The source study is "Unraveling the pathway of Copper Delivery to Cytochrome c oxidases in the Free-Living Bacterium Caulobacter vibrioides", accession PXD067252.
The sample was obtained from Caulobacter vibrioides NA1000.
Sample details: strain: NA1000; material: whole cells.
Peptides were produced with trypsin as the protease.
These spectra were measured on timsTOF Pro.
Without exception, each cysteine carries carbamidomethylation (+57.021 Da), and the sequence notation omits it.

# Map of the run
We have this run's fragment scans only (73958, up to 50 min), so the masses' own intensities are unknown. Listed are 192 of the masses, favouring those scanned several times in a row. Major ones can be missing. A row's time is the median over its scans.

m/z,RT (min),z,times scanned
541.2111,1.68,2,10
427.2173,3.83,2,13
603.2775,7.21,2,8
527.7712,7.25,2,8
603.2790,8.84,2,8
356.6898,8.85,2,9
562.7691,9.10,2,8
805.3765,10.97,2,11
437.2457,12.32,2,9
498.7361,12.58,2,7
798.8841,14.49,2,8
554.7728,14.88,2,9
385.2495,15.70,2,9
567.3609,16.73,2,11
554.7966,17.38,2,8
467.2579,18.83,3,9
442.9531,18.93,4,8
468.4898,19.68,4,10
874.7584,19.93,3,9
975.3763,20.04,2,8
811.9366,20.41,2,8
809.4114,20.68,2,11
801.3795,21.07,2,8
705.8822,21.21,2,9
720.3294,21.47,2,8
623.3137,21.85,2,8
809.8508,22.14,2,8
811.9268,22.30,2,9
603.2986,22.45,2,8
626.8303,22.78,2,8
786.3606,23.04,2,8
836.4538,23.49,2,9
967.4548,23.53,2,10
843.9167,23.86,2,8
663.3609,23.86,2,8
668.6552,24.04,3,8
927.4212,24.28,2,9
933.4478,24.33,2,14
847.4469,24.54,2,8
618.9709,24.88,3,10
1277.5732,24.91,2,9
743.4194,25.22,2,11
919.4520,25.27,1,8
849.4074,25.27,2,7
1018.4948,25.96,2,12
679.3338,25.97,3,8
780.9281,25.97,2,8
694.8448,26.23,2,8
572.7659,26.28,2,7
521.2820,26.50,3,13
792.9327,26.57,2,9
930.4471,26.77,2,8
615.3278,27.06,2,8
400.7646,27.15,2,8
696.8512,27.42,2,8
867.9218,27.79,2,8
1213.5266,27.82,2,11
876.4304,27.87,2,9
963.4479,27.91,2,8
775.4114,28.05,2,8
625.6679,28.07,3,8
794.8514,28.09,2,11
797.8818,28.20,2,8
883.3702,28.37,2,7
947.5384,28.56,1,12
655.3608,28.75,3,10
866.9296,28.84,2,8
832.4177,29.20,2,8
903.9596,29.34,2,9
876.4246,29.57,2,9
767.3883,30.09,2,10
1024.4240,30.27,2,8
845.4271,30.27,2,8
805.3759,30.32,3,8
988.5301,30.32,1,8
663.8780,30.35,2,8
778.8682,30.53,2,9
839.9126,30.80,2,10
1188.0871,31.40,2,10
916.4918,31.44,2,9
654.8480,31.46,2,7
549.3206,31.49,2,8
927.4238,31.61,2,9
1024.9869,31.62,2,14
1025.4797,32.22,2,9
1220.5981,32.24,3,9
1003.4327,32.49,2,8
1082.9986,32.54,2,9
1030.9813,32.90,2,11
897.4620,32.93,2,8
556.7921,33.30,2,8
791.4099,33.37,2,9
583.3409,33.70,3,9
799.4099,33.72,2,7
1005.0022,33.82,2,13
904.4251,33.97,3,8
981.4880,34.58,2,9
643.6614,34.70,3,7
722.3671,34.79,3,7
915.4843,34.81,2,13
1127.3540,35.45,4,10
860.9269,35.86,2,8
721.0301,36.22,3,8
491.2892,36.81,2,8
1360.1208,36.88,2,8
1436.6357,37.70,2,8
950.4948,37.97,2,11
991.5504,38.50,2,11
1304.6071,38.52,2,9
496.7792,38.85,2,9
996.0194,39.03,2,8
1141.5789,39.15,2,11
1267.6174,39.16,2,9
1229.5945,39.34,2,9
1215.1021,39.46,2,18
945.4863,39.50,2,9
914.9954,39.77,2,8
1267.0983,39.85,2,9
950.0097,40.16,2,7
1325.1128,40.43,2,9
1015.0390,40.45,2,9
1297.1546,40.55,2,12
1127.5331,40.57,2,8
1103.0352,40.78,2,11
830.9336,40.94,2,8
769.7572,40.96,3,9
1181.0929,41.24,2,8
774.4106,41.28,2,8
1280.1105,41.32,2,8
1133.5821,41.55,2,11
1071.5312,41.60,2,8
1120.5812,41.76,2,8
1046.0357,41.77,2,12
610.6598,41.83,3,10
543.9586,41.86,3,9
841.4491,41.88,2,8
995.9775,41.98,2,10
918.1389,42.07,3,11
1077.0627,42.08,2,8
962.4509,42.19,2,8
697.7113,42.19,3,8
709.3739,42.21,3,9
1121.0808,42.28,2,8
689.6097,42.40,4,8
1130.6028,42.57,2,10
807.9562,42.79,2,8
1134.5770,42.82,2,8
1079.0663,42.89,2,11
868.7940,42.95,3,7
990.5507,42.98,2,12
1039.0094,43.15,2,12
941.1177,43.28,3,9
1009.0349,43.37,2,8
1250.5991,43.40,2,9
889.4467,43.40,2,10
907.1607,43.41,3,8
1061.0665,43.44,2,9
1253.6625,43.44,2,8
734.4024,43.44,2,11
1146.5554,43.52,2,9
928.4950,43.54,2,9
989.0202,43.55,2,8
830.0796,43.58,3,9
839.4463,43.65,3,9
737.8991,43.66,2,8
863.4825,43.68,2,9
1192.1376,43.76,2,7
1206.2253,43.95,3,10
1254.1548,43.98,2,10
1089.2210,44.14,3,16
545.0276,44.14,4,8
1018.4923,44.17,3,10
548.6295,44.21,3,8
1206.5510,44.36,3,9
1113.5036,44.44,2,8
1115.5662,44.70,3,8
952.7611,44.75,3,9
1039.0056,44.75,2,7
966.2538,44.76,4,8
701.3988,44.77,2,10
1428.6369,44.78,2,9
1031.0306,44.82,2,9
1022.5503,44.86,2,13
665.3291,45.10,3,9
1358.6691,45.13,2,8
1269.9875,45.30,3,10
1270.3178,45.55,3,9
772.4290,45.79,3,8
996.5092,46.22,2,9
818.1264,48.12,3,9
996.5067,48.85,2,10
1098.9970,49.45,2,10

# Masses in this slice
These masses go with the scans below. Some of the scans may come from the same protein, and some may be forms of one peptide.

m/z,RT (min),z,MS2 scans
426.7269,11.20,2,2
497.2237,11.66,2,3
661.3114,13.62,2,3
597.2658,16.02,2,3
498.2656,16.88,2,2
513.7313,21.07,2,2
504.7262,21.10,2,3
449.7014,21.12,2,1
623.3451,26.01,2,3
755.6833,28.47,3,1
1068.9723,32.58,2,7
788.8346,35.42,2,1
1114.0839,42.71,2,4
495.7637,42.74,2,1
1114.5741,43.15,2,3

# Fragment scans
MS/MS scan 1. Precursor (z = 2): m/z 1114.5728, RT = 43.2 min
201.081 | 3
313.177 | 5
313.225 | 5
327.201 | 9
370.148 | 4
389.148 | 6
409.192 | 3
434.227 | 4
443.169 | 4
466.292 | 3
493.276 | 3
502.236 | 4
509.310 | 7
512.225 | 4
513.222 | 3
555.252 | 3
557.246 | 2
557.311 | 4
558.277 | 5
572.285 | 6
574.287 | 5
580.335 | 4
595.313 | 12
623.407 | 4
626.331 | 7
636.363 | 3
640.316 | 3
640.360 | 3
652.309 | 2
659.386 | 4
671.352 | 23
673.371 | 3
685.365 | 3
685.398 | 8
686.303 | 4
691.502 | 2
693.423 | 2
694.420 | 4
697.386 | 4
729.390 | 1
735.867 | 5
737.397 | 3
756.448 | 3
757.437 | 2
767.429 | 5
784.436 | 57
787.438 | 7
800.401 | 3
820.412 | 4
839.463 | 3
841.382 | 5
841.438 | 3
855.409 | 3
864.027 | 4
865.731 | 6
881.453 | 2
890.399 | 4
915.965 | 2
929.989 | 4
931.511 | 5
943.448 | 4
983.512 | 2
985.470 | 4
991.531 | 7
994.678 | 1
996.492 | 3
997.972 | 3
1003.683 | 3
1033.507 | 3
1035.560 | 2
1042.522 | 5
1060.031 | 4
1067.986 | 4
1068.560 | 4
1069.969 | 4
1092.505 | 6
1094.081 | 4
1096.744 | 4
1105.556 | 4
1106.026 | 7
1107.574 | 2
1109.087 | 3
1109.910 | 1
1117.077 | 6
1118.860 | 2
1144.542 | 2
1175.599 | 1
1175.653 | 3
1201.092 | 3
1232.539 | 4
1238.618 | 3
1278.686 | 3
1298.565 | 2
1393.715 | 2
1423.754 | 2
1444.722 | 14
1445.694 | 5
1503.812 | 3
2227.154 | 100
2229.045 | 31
Top hit: no confident match

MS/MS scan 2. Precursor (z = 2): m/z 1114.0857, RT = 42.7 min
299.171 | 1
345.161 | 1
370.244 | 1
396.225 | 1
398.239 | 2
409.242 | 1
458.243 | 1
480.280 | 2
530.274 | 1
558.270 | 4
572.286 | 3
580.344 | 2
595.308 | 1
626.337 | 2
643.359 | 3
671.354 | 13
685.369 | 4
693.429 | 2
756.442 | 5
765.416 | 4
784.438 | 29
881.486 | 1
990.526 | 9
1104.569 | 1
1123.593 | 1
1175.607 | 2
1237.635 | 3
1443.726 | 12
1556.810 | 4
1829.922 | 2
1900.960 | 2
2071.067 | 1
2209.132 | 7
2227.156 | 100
Top hit: VGGLACILPGNANPGAGLDAYVK (0.99)
Interpreted peaks: {"internal GGLA": 299.171, "internal LAC": 345.161, "a5": 370.244, "internal PGAGL": 396.225, "b5": 398.239, "y3": 409.242, "internal LACI": 458.243, "y4": 480.280, "a6": 530.274, "b6": 558.270, "y5": 595.308, "a7": 643.359, "b7": 671.354, "a8": 756.442, "y7": 765.416, "b8": 784.438, "b9": 881.486, "y10": 990.526, "y11": 1104.569, "b12": 1123.593, "y12": 1175.607, "b13": 1237.635, "y15": 1443.726, "y16": 1556.810, "y18": 1829.922, "y19": 1900.960, "y21": 2071.067, "precursor": 2227.156}

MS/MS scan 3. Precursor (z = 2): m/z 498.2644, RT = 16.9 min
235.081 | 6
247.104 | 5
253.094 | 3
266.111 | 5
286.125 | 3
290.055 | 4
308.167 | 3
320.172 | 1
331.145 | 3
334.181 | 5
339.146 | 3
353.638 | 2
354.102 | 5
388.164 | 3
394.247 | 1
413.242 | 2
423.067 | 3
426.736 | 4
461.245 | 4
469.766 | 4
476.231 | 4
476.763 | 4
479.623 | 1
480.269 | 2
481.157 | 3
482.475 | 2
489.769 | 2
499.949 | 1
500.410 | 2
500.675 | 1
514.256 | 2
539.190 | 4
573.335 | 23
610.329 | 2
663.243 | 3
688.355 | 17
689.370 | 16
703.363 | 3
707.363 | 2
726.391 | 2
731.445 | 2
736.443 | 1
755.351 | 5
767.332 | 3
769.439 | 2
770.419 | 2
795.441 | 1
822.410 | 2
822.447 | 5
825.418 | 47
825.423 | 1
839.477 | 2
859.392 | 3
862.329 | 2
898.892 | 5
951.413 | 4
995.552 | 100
Top hit: GIHDAVVER (0.90)
Interpreted peaks: {"b3": 308.167, "y8-NH3^2": 461.245, "b5-H2O": 476.231, "y5": 573.335, "y6": 688.355, "y7": 825.423}

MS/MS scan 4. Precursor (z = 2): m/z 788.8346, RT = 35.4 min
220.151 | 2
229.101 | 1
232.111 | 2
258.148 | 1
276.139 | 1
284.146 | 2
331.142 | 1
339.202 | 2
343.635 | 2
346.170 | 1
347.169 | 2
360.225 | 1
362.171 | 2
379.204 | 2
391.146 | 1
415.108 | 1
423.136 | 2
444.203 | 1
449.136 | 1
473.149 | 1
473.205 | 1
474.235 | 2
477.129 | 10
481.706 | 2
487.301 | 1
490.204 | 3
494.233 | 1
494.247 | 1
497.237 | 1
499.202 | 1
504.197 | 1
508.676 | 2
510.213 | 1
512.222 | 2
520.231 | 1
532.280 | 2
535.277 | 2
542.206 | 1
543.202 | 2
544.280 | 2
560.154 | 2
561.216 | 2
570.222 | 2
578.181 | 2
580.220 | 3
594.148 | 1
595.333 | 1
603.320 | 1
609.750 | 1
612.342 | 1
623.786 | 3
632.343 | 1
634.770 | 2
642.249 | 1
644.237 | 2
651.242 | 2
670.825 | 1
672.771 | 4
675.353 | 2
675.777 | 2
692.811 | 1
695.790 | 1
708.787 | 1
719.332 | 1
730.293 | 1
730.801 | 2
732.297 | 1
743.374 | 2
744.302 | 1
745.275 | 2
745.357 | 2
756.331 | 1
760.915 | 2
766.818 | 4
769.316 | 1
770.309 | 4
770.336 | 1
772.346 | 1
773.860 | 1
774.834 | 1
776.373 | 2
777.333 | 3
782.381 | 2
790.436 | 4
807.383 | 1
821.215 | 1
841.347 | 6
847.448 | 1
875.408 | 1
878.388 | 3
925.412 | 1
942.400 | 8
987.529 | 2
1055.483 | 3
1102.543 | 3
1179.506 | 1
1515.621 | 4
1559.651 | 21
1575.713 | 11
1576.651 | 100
Top hit: VFDCLTAEM(+15.99)N(+0.98)GFR (0.65)
Interpreted peaks: {"b3": 362.171, "y3": 379.204, "y4": 494.233, "b4-H2O": 504.197, "y12-H2O^2": 730.293, "y12-NH3^2": 730.801, "y6": 770.309, "b7": 807.383, "y7": 841.347, "y8": 942.400, "y9": 1055.483}

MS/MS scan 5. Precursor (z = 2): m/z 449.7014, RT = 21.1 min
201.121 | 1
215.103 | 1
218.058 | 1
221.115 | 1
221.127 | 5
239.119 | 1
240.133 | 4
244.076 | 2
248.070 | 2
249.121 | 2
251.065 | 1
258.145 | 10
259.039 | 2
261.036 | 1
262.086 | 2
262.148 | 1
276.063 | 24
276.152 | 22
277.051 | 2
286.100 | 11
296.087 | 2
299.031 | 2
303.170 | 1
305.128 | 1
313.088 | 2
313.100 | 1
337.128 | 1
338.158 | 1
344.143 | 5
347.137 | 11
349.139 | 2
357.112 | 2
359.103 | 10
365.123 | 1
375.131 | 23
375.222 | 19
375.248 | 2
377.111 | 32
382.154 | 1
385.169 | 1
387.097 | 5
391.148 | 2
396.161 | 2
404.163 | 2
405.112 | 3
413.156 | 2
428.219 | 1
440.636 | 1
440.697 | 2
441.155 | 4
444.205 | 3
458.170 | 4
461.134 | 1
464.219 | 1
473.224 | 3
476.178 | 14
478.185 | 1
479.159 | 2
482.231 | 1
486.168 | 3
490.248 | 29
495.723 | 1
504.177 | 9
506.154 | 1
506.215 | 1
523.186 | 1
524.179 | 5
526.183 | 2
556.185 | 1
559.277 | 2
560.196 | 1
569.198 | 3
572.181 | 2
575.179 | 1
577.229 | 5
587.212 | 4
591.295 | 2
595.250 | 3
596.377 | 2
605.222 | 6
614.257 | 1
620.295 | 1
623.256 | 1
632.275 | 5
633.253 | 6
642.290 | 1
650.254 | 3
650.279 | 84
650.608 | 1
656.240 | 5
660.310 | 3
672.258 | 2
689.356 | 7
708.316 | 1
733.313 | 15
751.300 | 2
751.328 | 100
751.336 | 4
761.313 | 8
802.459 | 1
Top hit: FTCDVEK (0.98)
Interpreted peaks: {"internal DV": 215.103, "a2": 221.127, "internal TC-H2O": 244.076, "internal CD-CO": 248.070, "b2": 249.121, "y2-H2O": 258.145, "internal TC": 262.086, "internal CD": 276.063, "y2": 276.152, "internal DVE": 344.143, "internal TCD-H2O": 359.103, "internal CDV": 375.131, "y3": 375.222, "internal TCD": 377.111, "b3-H2O": 391.148, "precursor-H2O^2": 440.697, "y4-NH3": 473.224, "internal TCDV": 476.178, "y4": 490.248, "internal CDVE": 504.177, "b4": 524.179, "a5": 595.250, "b5": 623.256, "y5-H2O": 632.275, "y5-NH3": 633.253, "y5": 650.279, "y6-H2O": 733.313, "y6": 751.328}

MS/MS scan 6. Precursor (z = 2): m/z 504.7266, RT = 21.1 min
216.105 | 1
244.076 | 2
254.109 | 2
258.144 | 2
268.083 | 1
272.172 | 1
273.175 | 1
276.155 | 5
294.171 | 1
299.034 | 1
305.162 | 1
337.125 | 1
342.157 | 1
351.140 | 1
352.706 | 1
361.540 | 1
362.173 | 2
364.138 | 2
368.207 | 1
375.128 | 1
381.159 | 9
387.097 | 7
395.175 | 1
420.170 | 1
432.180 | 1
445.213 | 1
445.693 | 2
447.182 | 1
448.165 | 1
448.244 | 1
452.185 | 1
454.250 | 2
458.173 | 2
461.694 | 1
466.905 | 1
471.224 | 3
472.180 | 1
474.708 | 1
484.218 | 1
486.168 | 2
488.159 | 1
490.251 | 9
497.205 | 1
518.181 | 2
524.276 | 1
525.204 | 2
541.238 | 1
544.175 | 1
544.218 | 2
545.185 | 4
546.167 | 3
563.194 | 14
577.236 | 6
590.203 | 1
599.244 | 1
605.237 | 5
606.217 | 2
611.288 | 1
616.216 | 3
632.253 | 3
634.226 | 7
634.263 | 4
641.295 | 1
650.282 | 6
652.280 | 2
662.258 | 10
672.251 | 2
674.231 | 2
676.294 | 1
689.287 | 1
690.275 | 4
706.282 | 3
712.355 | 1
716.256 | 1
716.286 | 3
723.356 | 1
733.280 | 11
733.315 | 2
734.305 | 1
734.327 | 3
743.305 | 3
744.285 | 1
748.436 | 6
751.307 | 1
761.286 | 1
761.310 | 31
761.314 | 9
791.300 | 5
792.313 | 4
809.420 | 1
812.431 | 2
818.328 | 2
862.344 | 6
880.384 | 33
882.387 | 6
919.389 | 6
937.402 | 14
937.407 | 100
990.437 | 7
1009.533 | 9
Relative to scan 5, the neutral mass is about 110.05 Da heavier. The peaks in common include that scan's y2, y4 and y5. Moved by the same mass: that scan's b4 to 634.226 (b6 here).
Top hit: AGFT(-18.01)CDVEK (0.90)
Interpreted peaks: {"internal T(-18.01)C": 244.076, "y2-H2O": 258.144, "y2": 276.155, "y7-NH3^2": 432.180, "internal GFT(-18.01)C": 448.165, "internal T(-18.01)CDV": 458.173, "y4": 490.251, "b6-H2O": 616.216, "b6": 634.226, "y5": 650.282, "y6-NH3": 716.286, "y6": 733.315, "b8": 862.344, "y7": 880.384, "y8-H2O": 919.389, "y8": 937.407}

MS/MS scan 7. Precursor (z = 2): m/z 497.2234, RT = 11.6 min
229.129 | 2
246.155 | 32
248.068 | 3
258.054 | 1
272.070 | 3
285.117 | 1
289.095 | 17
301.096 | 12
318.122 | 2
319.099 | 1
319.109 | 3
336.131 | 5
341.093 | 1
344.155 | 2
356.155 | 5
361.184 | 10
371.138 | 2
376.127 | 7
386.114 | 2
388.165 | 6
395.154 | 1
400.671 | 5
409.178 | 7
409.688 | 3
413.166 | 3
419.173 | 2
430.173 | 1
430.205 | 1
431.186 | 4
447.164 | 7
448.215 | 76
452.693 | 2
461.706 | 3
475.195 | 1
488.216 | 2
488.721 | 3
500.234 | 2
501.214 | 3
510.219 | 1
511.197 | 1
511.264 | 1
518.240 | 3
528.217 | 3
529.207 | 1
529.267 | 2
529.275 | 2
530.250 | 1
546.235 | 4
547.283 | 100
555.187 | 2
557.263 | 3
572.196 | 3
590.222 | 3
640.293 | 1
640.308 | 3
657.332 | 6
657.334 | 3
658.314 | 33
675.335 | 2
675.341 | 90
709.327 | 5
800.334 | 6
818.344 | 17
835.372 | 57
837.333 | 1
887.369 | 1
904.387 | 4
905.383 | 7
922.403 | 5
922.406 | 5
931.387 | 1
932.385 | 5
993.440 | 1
Top hit: ASCQVSDAR (0.99)
Interpreted peaks: {"y2-NH3": 229.129, "y2": 246.155, "internal SC": 248.068, "internal CQ": 289.095, "b3-H2O": 301.096, "b3": 319.109, "y3-NH3": 344.155, "y3": 361.184, "internal SCQ": 376.127, "internal CQV": 388.165, "a4": 419.173, "y4-H2O": 430.205, "y4-NH3": 431.186, "b4": 447.164, "y4": 448.215, "y8^2": 461.706, "internal SCQV": 475.195, "precursor-H2O^2": 488.216, "a5": 518.240, "b5-H2O": 528.217, "b5-NH3": 529.207, "y5-H2O": 529.275, "y5-NH3": 530.250, "b5": 546.235, "y5": 547.283, "y6-H2O": 657.332, "y6-NH3": 658.314, "y6": 675.341, "y7-NH3": 818.344, "y7": 835.372, "y8-H2O": 904.387, "y8-NH3": 905.383, "y8": 922.406, "precursor": 993.440}

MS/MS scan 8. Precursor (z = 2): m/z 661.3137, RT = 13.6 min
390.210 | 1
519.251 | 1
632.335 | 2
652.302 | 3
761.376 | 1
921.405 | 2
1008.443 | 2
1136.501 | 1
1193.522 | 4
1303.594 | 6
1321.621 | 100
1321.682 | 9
Top hit: KGGASCEIENTR (0.90)
Interpreted peaks: {"y3": 390.210, "y4": 519.251, "y5": 632.335, "precursor-H2O^2": 652.302, "y6": 761.376, "y7": 921.405, "y8": 1008.443, "y10": 1136.501, "y11": 1193.522, "precursor": 1321.621}

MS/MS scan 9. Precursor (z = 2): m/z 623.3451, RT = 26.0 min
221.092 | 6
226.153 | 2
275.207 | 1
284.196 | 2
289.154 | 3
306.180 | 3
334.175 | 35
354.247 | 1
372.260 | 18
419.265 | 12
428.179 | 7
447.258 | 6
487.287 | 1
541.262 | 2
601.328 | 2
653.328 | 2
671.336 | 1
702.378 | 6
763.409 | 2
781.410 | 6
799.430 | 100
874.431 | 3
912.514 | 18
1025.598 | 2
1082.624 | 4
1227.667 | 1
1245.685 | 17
Top hit: YGLLPTNDPKK (0.99)
Interpreted peaks: {"b2": 221.092, "internal PK": 226.153, "y2": 275.207, "internal GLL": 284.196, "a3": 306.180, "b3": 334.175, "y3-H2O": 354.247, "y3": 372.260, "a4": 419.265, "internal PTND": 428.179, "b4": 447.258, "y4": 487.287, "y5": 601.328, "internal PTNDPK": 653.328, "y6": 702.378, "y7": 799.430, "b8": 874.431, "y8": 912.514, "y9": 1025.598, "y10": 1082.624, "precursor": 1245.685}

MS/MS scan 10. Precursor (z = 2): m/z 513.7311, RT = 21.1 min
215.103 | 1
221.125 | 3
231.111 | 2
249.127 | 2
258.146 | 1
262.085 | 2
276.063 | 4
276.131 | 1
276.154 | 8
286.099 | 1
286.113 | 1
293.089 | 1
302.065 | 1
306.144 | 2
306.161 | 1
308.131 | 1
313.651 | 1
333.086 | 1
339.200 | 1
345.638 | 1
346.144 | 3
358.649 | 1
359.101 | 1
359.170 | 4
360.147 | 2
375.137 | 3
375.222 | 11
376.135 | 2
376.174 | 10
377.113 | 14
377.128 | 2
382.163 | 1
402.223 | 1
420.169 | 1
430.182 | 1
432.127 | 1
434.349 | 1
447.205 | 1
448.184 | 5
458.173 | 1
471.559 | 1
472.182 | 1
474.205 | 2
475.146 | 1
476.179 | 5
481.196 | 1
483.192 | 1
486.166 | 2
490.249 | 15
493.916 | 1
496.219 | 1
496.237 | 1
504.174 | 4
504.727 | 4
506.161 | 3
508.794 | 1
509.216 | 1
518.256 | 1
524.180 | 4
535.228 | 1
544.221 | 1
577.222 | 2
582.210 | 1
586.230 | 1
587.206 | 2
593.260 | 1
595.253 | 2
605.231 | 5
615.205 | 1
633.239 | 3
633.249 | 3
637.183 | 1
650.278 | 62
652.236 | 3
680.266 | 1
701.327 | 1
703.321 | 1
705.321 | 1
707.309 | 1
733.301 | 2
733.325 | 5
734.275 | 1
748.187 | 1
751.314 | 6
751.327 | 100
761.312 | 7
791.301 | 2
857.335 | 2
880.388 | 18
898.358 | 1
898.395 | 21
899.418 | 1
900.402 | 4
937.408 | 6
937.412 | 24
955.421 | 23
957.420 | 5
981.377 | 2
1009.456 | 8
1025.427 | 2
Against scan 6, the neutral mass is about 18.01 Da heavier. Recurring here: scan 6's y2, y4 and y5. Shifted by that mass: scan 6's b6 to 652.236, y6 to 751.327, y7 to 898.395, y8 to 955.421.
Top hit: AGFTCDVEK (0.99)
Interpreted peaks: {"internal DV": 215.103, "y2-H2O": 258.146, "internal TC": 262.085, "internal CD": 276.063, "b3": 276.131, "y2": 276.154, "internal GFT": 306.144, "internal TCD-H2O": 359.101, "b4-H2O": 359.170, "y3": 375.222, "internal TCD": 377.113, "internal TCDV": 476.179, "y4": 490.249, "internal CDVE": 504.174, "precursor-H2O^2": 504.727, "internal FTCD": 524.180, "y5-NH3": 633.249, "y5": 650.278, "b6": 652.236, "b7-H2O": 733.301, "y6-H2O": 733.325, "b7": 751.314, "y6": 751.327, "y7-H2O": 880.388, "y7": 898.395, "y8-H2O": 937.408, "y8": 955.421}

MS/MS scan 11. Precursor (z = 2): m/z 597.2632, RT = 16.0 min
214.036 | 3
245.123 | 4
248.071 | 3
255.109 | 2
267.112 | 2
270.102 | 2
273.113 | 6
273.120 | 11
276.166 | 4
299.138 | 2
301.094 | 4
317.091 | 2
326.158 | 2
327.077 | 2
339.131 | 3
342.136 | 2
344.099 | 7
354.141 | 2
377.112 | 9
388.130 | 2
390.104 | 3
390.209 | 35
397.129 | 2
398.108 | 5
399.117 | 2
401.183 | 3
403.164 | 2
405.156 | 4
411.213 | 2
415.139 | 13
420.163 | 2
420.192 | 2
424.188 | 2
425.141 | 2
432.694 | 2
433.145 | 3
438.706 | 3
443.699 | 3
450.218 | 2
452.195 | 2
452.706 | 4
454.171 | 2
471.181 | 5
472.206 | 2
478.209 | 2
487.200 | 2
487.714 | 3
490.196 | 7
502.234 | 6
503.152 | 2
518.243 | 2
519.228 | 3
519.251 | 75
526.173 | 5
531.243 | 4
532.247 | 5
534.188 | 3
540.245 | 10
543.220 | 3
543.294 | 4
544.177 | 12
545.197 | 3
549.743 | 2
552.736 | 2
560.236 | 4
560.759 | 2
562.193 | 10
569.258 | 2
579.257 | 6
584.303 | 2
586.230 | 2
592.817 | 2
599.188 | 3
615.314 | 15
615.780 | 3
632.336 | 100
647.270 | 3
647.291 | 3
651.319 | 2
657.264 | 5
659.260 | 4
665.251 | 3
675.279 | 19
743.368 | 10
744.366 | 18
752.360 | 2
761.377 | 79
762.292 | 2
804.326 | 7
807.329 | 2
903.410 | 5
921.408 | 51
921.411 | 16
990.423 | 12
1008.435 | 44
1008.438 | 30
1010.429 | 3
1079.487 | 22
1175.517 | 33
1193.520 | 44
Against scan 8, the neutral mass is about 128.10 Da lighter. Recurring here: that scan's y3, y4, y5, y6, y7 and y8.
Top hit: GGASCEIENTR (0.99)
Interpreted peaks: {"a4": 245.123, "internal SC": 248.071, "b4-H2O": 255.109, "b4": 273.120, "y2": 276.166, "internal SCE": 377.112, "y3": 390.209, "internal CEI": 403.164, "a5": 405.156, "b5-H2O": 415.139, "b5": 433.145, "y7-H2O^2": 452.195, "internal SCEI": 490.196, "y4-NH3": 502.234, "y4": 519.251, "y9-H2O^2": 531.243, "y9^2": 540.245, "b6-H2O": 544.177, "y10-NH3^2": 560.236, "b6": 562.193, "y5-NH3": 615.314, "y5": 632.336, "b7-H2O": 657.264, "b7": 675.279, "y6-H2O": 743.368, "y6": 761.377, "b8": 804.326, "y7-H2O": 903.410, "y7": 921.411, "y8-H2O": 990.423, "y8": 1008.438, "y9": 1079.487, "precursor": 1193.520}

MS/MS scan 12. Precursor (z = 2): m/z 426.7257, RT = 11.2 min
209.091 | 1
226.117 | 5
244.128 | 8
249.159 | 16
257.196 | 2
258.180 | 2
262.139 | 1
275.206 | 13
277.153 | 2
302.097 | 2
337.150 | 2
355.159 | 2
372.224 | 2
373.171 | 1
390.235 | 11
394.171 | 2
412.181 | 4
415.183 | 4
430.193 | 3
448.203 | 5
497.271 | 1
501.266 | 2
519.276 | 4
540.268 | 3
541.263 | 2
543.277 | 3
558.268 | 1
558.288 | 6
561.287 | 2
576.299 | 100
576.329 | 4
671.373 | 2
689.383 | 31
Top hit: YIGEDKK (0.99)
Interpreted peaks: {"internal DK": 244.128, "a2": 249.159, "y2-H2O": 257.196, "y2-NH3": 258.180, "y2": 275.206, "b2": 277.153, "internal GED": 302.097, "internal EDK-H2O": 355.159, "y3-H2O": 372.224, "internal EDK": 373.171, "y3": 390.235, "internal IGED": 415.183, "internal GEDK": 430.193, "y4-H2O": 501.266, "y4": 519.276, "y5-H2O": 558.288, "y5": 576.299, "y6-H2O": 671.373, "y6": 689.383}

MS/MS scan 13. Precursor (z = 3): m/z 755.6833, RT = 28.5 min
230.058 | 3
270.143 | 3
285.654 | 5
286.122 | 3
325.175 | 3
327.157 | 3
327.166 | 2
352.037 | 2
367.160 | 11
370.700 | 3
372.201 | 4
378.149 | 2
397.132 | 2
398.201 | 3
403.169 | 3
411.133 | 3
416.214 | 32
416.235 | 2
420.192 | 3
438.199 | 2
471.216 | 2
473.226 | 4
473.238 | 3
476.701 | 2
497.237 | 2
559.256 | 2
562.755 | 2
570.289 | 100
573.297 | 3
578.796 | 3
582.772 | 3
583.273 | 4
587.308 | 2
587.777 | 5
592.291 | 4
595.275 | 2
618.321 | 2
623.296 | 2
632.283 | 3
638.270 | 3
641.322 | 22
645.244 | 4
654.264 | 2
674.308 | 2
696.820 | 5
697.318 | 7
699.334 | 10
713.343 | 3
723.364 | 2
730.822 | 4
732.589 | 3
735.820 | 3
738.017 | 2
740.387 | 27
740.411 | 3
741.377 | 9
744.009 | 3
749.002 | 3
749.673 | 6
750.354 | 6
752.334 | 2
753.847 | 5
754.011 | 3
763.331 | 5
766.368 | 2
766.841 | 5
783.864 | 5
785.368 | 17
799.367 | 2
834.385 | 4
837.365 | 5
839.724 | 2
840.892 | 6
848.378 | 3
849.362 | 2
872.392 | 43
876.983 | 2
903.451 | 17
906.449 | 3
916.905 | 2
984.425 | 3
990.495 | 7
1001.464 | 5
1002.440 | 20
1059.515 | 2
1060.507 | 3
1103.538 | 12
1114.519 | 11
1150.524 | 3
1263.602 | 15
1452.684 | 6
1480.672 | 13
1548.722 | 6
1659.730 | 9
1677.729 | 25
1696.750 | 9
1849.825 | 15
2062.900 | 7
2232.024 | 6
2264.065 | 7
Top hit: KDTAPQVYSCLESSQ(+0.98)PGPDGK (0.95)
Interpreted peaks: {"internal TAP": 270.143, "b3-H2O": 327.166, "internal PGPD": 367.160, "b7^2": 370.700, "b4-H2O": 398.201, "internal YSC": 411.133, "b4": 416.214, "y5": 473.238, "y6": 570.289, "b11-H2O^2": 623.296, "y12^2": 638.270, "b6": 641.322, "b12^2": 696.820, "b12^2 M+1": 697.318, "y7": 699.334, "b7-NH3": 723.364, "b7": 740.387, "precursor-H2O^3": 749.673, "y14^2": 763.331, "b14^2": 783.864, "b15^2": 848.378, "b8": 903.451, "b17-NH3^2": 916.905, "y10-H2O": 984.425, "b9": 990.495, "y10": 1002.440, "b10": 1150.524, "b11": 1263.602, "b14-H2O": 1548.722, "b15-H2O": 1677.729, "b17": 1849.825}

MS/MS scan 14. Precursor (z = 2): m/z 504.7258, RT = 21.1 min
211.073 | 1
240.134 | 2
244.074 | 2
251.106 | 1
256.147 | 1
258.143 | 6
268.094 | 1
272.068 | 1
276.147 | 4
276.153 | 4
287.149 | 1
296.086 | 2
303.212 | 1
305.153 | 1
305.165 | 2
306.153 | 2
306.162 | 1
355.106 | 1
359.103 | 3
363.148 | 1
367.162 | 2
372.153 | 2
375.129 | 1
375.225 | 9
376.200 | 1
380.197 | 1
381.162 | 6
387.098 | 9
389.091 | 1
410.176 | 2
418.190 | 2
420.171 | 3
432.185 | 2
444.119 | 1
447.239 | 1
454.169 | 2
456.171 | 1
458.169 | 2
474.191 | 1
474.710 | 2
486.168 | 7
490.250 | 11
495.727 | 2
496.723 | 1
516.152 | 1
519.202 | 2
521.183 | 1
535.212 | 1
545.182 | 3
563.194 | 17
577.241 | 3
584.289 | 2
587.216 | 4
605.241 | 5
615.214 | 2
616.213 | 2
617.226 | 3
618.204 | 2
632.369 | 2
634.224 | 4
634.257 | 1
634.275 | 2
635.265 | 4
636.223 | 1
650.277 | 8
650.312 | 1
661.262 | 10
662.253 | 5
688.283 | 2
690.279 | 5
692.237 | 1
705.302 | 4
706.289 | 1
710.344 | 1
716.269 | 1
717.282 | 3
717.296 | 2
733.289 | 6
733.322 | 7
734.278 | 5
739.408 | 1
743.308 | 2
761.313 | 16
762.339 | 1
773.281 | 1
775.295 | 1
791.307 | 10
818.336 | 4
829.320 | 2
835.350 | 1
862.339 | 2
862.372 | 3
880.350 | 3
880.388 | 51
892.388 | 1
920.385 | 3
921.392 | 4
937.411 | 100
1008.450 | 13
The same precursor as scan 6 and at about the same time. Shared peaks include scan 6's b6, b8, y2, y4, y5, y6, y7 and y8.
Top hit: AGFT(-18.01)CDVEK (0.90)
Interpreted peaks: {"internal T(-18.01)C": 244.074, "y2-H2O": 258.143, "y2": 276.153, "internal T(-18.01)CD": 359.103, "y6^2": 367.162, "y3": 375.225, "y7-NH3^2": 432.185, "internal T(-18.01)CDV": 458.169, "y4": 490.250, "precursor-H2O^2": 495.727, "b5": 519.202, "b6-H2O": 616.213, "b6": 634.224, "y5": 650.277, "a7": 705.302, "b7": 733.289, "y6": 733.322, "b8": 862.339, "y7-H2O": 862.372, "y7": 880.388, "y8-NH3": 920.385, "y8-NH3 M+1": 921.392, "y8": 937.411, "precursor": 1008.450}

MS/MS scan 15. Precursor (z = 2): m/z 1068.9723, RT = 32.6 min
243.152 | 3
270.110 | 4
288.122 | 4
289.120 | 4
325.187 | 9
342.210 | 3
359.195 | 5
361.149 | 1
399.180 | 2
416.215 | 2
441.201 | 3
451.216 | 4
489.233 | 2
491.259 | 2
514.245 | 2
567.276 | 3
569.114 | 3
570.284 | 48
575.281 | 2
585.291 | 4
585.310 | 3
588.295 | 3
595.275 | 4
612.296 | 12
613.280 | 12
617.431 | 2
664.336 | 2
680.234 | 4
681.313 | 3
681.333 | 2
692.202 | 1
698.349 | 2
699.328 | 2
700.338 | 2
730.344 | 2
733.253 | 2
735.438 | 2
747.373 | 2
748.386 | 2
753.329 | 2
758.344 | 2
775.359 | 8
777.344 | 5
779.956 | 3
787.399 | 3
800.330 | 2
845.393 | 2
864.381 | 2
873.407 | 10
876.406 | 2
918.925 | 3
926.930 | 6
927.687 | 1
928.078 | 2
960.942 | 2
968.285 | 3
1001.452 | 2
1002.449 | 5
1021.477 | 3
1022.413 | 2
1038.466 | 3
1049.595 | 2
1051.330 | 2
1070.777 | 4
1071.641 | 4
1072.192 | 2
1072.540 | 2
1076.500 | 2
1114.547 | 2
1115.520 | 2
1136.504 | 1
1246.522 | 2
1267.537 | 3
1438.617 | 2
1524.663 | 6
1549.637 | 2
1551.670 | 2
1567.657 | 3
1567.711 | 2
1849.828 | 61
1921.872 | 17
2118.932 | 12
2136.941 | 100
Relative to scan 13, the neutral mass is about 128.10 Da lighter. Recurring here: scan 13's y6, y7 and y10. Moved by the same mass: that scan's b4 to 288.122 (b3 here), b7 to 612.296 (b6 here), b8 to 775.359 (b7 here), b10 to 1022.413 (b9 here).
Top hit: DTAPQVYSCLESSQ(+0.98)PGPDGK (0.95)
Interpreted peaks: {"b3-H2O": 270.110, "b3": 288.122, "internal PQV": 325.187, "y4-NH3": 399.180, "y4": 416.215, "y6": 570.284, "internal PQVYS": 575.281, "b6-NH3": 595.275, "b6": 612.296, "y7-H2O": 681.313, "y7": 699.328, "b7-NH3": 758.344, "b7": 775.359, "y9": 873.407, "y18^2": 960.942, "y10": 1002.449, "b9": 1022.413, "y11": 1115.520, "b11-H2O": 1246.522, "b13": 1438.617, "b14-H2O": 1549.637, "b14": 1567.657, "y17": 1849.828, "precursor": 2136.941}

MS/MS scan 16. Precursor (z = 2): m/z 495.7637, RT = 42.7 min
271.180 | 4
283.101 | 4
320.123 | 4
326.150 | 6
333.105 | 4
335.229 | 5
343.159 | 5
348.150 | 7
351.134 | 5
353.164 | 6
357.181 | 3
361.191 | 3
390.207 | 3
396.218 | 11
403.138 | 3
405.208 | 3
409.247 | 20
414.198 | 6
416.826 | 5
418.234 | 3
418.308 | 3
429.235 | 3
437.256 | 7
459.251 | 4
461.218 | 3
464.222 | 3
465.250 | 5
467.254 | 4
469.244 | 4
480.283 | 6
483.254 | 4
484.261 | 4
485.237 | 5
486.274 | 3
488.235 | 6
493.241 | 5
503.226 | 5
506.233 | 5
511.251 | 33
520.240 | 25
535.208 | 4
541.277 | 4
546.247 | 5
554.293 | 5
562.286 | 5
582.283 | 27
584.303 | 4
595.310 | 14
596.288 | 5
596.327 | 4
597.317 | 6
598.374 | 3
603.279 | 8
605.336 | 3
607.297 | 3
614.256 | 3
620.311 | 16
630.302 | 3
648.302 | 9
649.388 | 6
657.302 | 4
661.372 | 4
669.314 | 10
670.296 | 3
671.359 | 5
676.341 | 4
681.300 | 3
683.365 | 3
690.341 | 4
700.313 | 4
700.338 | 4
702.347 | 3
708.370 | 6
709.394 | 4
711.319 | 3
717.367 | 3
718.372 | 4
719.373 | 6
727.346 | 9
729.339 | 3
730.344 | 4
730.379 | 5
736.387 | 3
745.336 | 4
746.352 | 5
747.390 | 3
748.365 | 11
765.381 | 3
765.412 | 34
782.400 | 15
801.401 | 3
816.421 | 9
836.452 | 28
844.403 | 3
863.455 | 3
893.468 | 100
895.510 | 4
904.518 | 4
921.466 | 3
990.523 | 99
Against scan 2, the neutral mass is about 1236.64 Da lighter. Recurring here: scan 2's y3, y4, y5 and y7.
Top hit: PGAGLDAYVK (0.99)
Interpreted peaks: {"b5": 396.218, "y3": 409.247, "y4": 480.283, "a6": 483.254, "b6-H2O": 493.241, "b6": 511.251, "a7": 554.293, "b7": 582.283, "y5": 595.310, "b8-H2O": 727.346, "y7-H2O": 747.390, "y7": 765.412, "y8": 836.452, "y9": 893.468, "precursor": 990.523}

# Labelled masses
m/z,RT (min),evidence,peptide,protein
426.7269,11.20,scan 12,YIGEDKK,Uncharacterized protein (A0A0H3C6R0)
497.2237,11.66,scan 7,ASCQVSDAR,Uncharacterized protein (A0A0H3C6R0)
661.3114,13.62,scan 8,KGGASCEIENTR,Uncharacterized protein (A0A0H3C6R0)
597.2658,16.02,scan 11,GGASCEIENTR,Uncharacterized protein (A0A0H3C6R0)
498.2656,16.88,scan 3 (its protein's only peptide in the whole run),GIHDAVVER,NAD-dependent benzaldehyde dehydrogenase II (A0A0H3C9W2) (rests on one peptide)
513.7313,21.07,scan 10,AGFTCDVEK,Uncharacterized protein (A0A0H3C6R0)
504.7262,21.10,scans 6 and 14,AGFT(-18.01)CDVEK,Uncharacterized protein (A0A0H3C6R0)
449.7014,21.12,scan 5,FTCDVEK,Uncharacterized protein (A0A0H3C6R0)
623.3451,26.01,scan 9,YGLLPTNDPKK,Uncharacterized protein (A0A0H3C6R0)
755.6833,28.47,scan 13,KDTAPQVYSCLESSQ(+0.98)PGPDGK,Uncharacterized protein (A0A0H3C6R0)
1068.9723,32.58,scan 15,DTAPQVYSCLESSQ(+0.98)PGPDGK,Uncharacterized protein (A0A0H3C6R0)
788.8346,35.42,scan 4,VFDCLTAEM(+15.99)N(+0.98)GFR (uncertain),"Uncharacterized protein (A0A0H3C6R0), if the peptide is right"
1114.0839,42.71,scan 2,VGGLACILPGNANPGAGLDAYVK,Uncharacterized protein (A0A0H3C6R0)
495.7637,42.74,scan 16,PGAGLDAYVK,Uncharacterized protein (A0A0H3C6R0)
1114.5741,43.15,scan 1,unknown,-

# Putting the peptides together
- Scans 2, 5, 6, 7, 8, 9, 10, 11, 12, 13, 14, 15 and 16: 11 peptides of Uncharacterized protein (CCNA_00398, A0A0H3C6R0). These scans cover residues 68-74, 96-151, 305-324 and 384-392 of its 452 residues. Scan 4 may belong here too.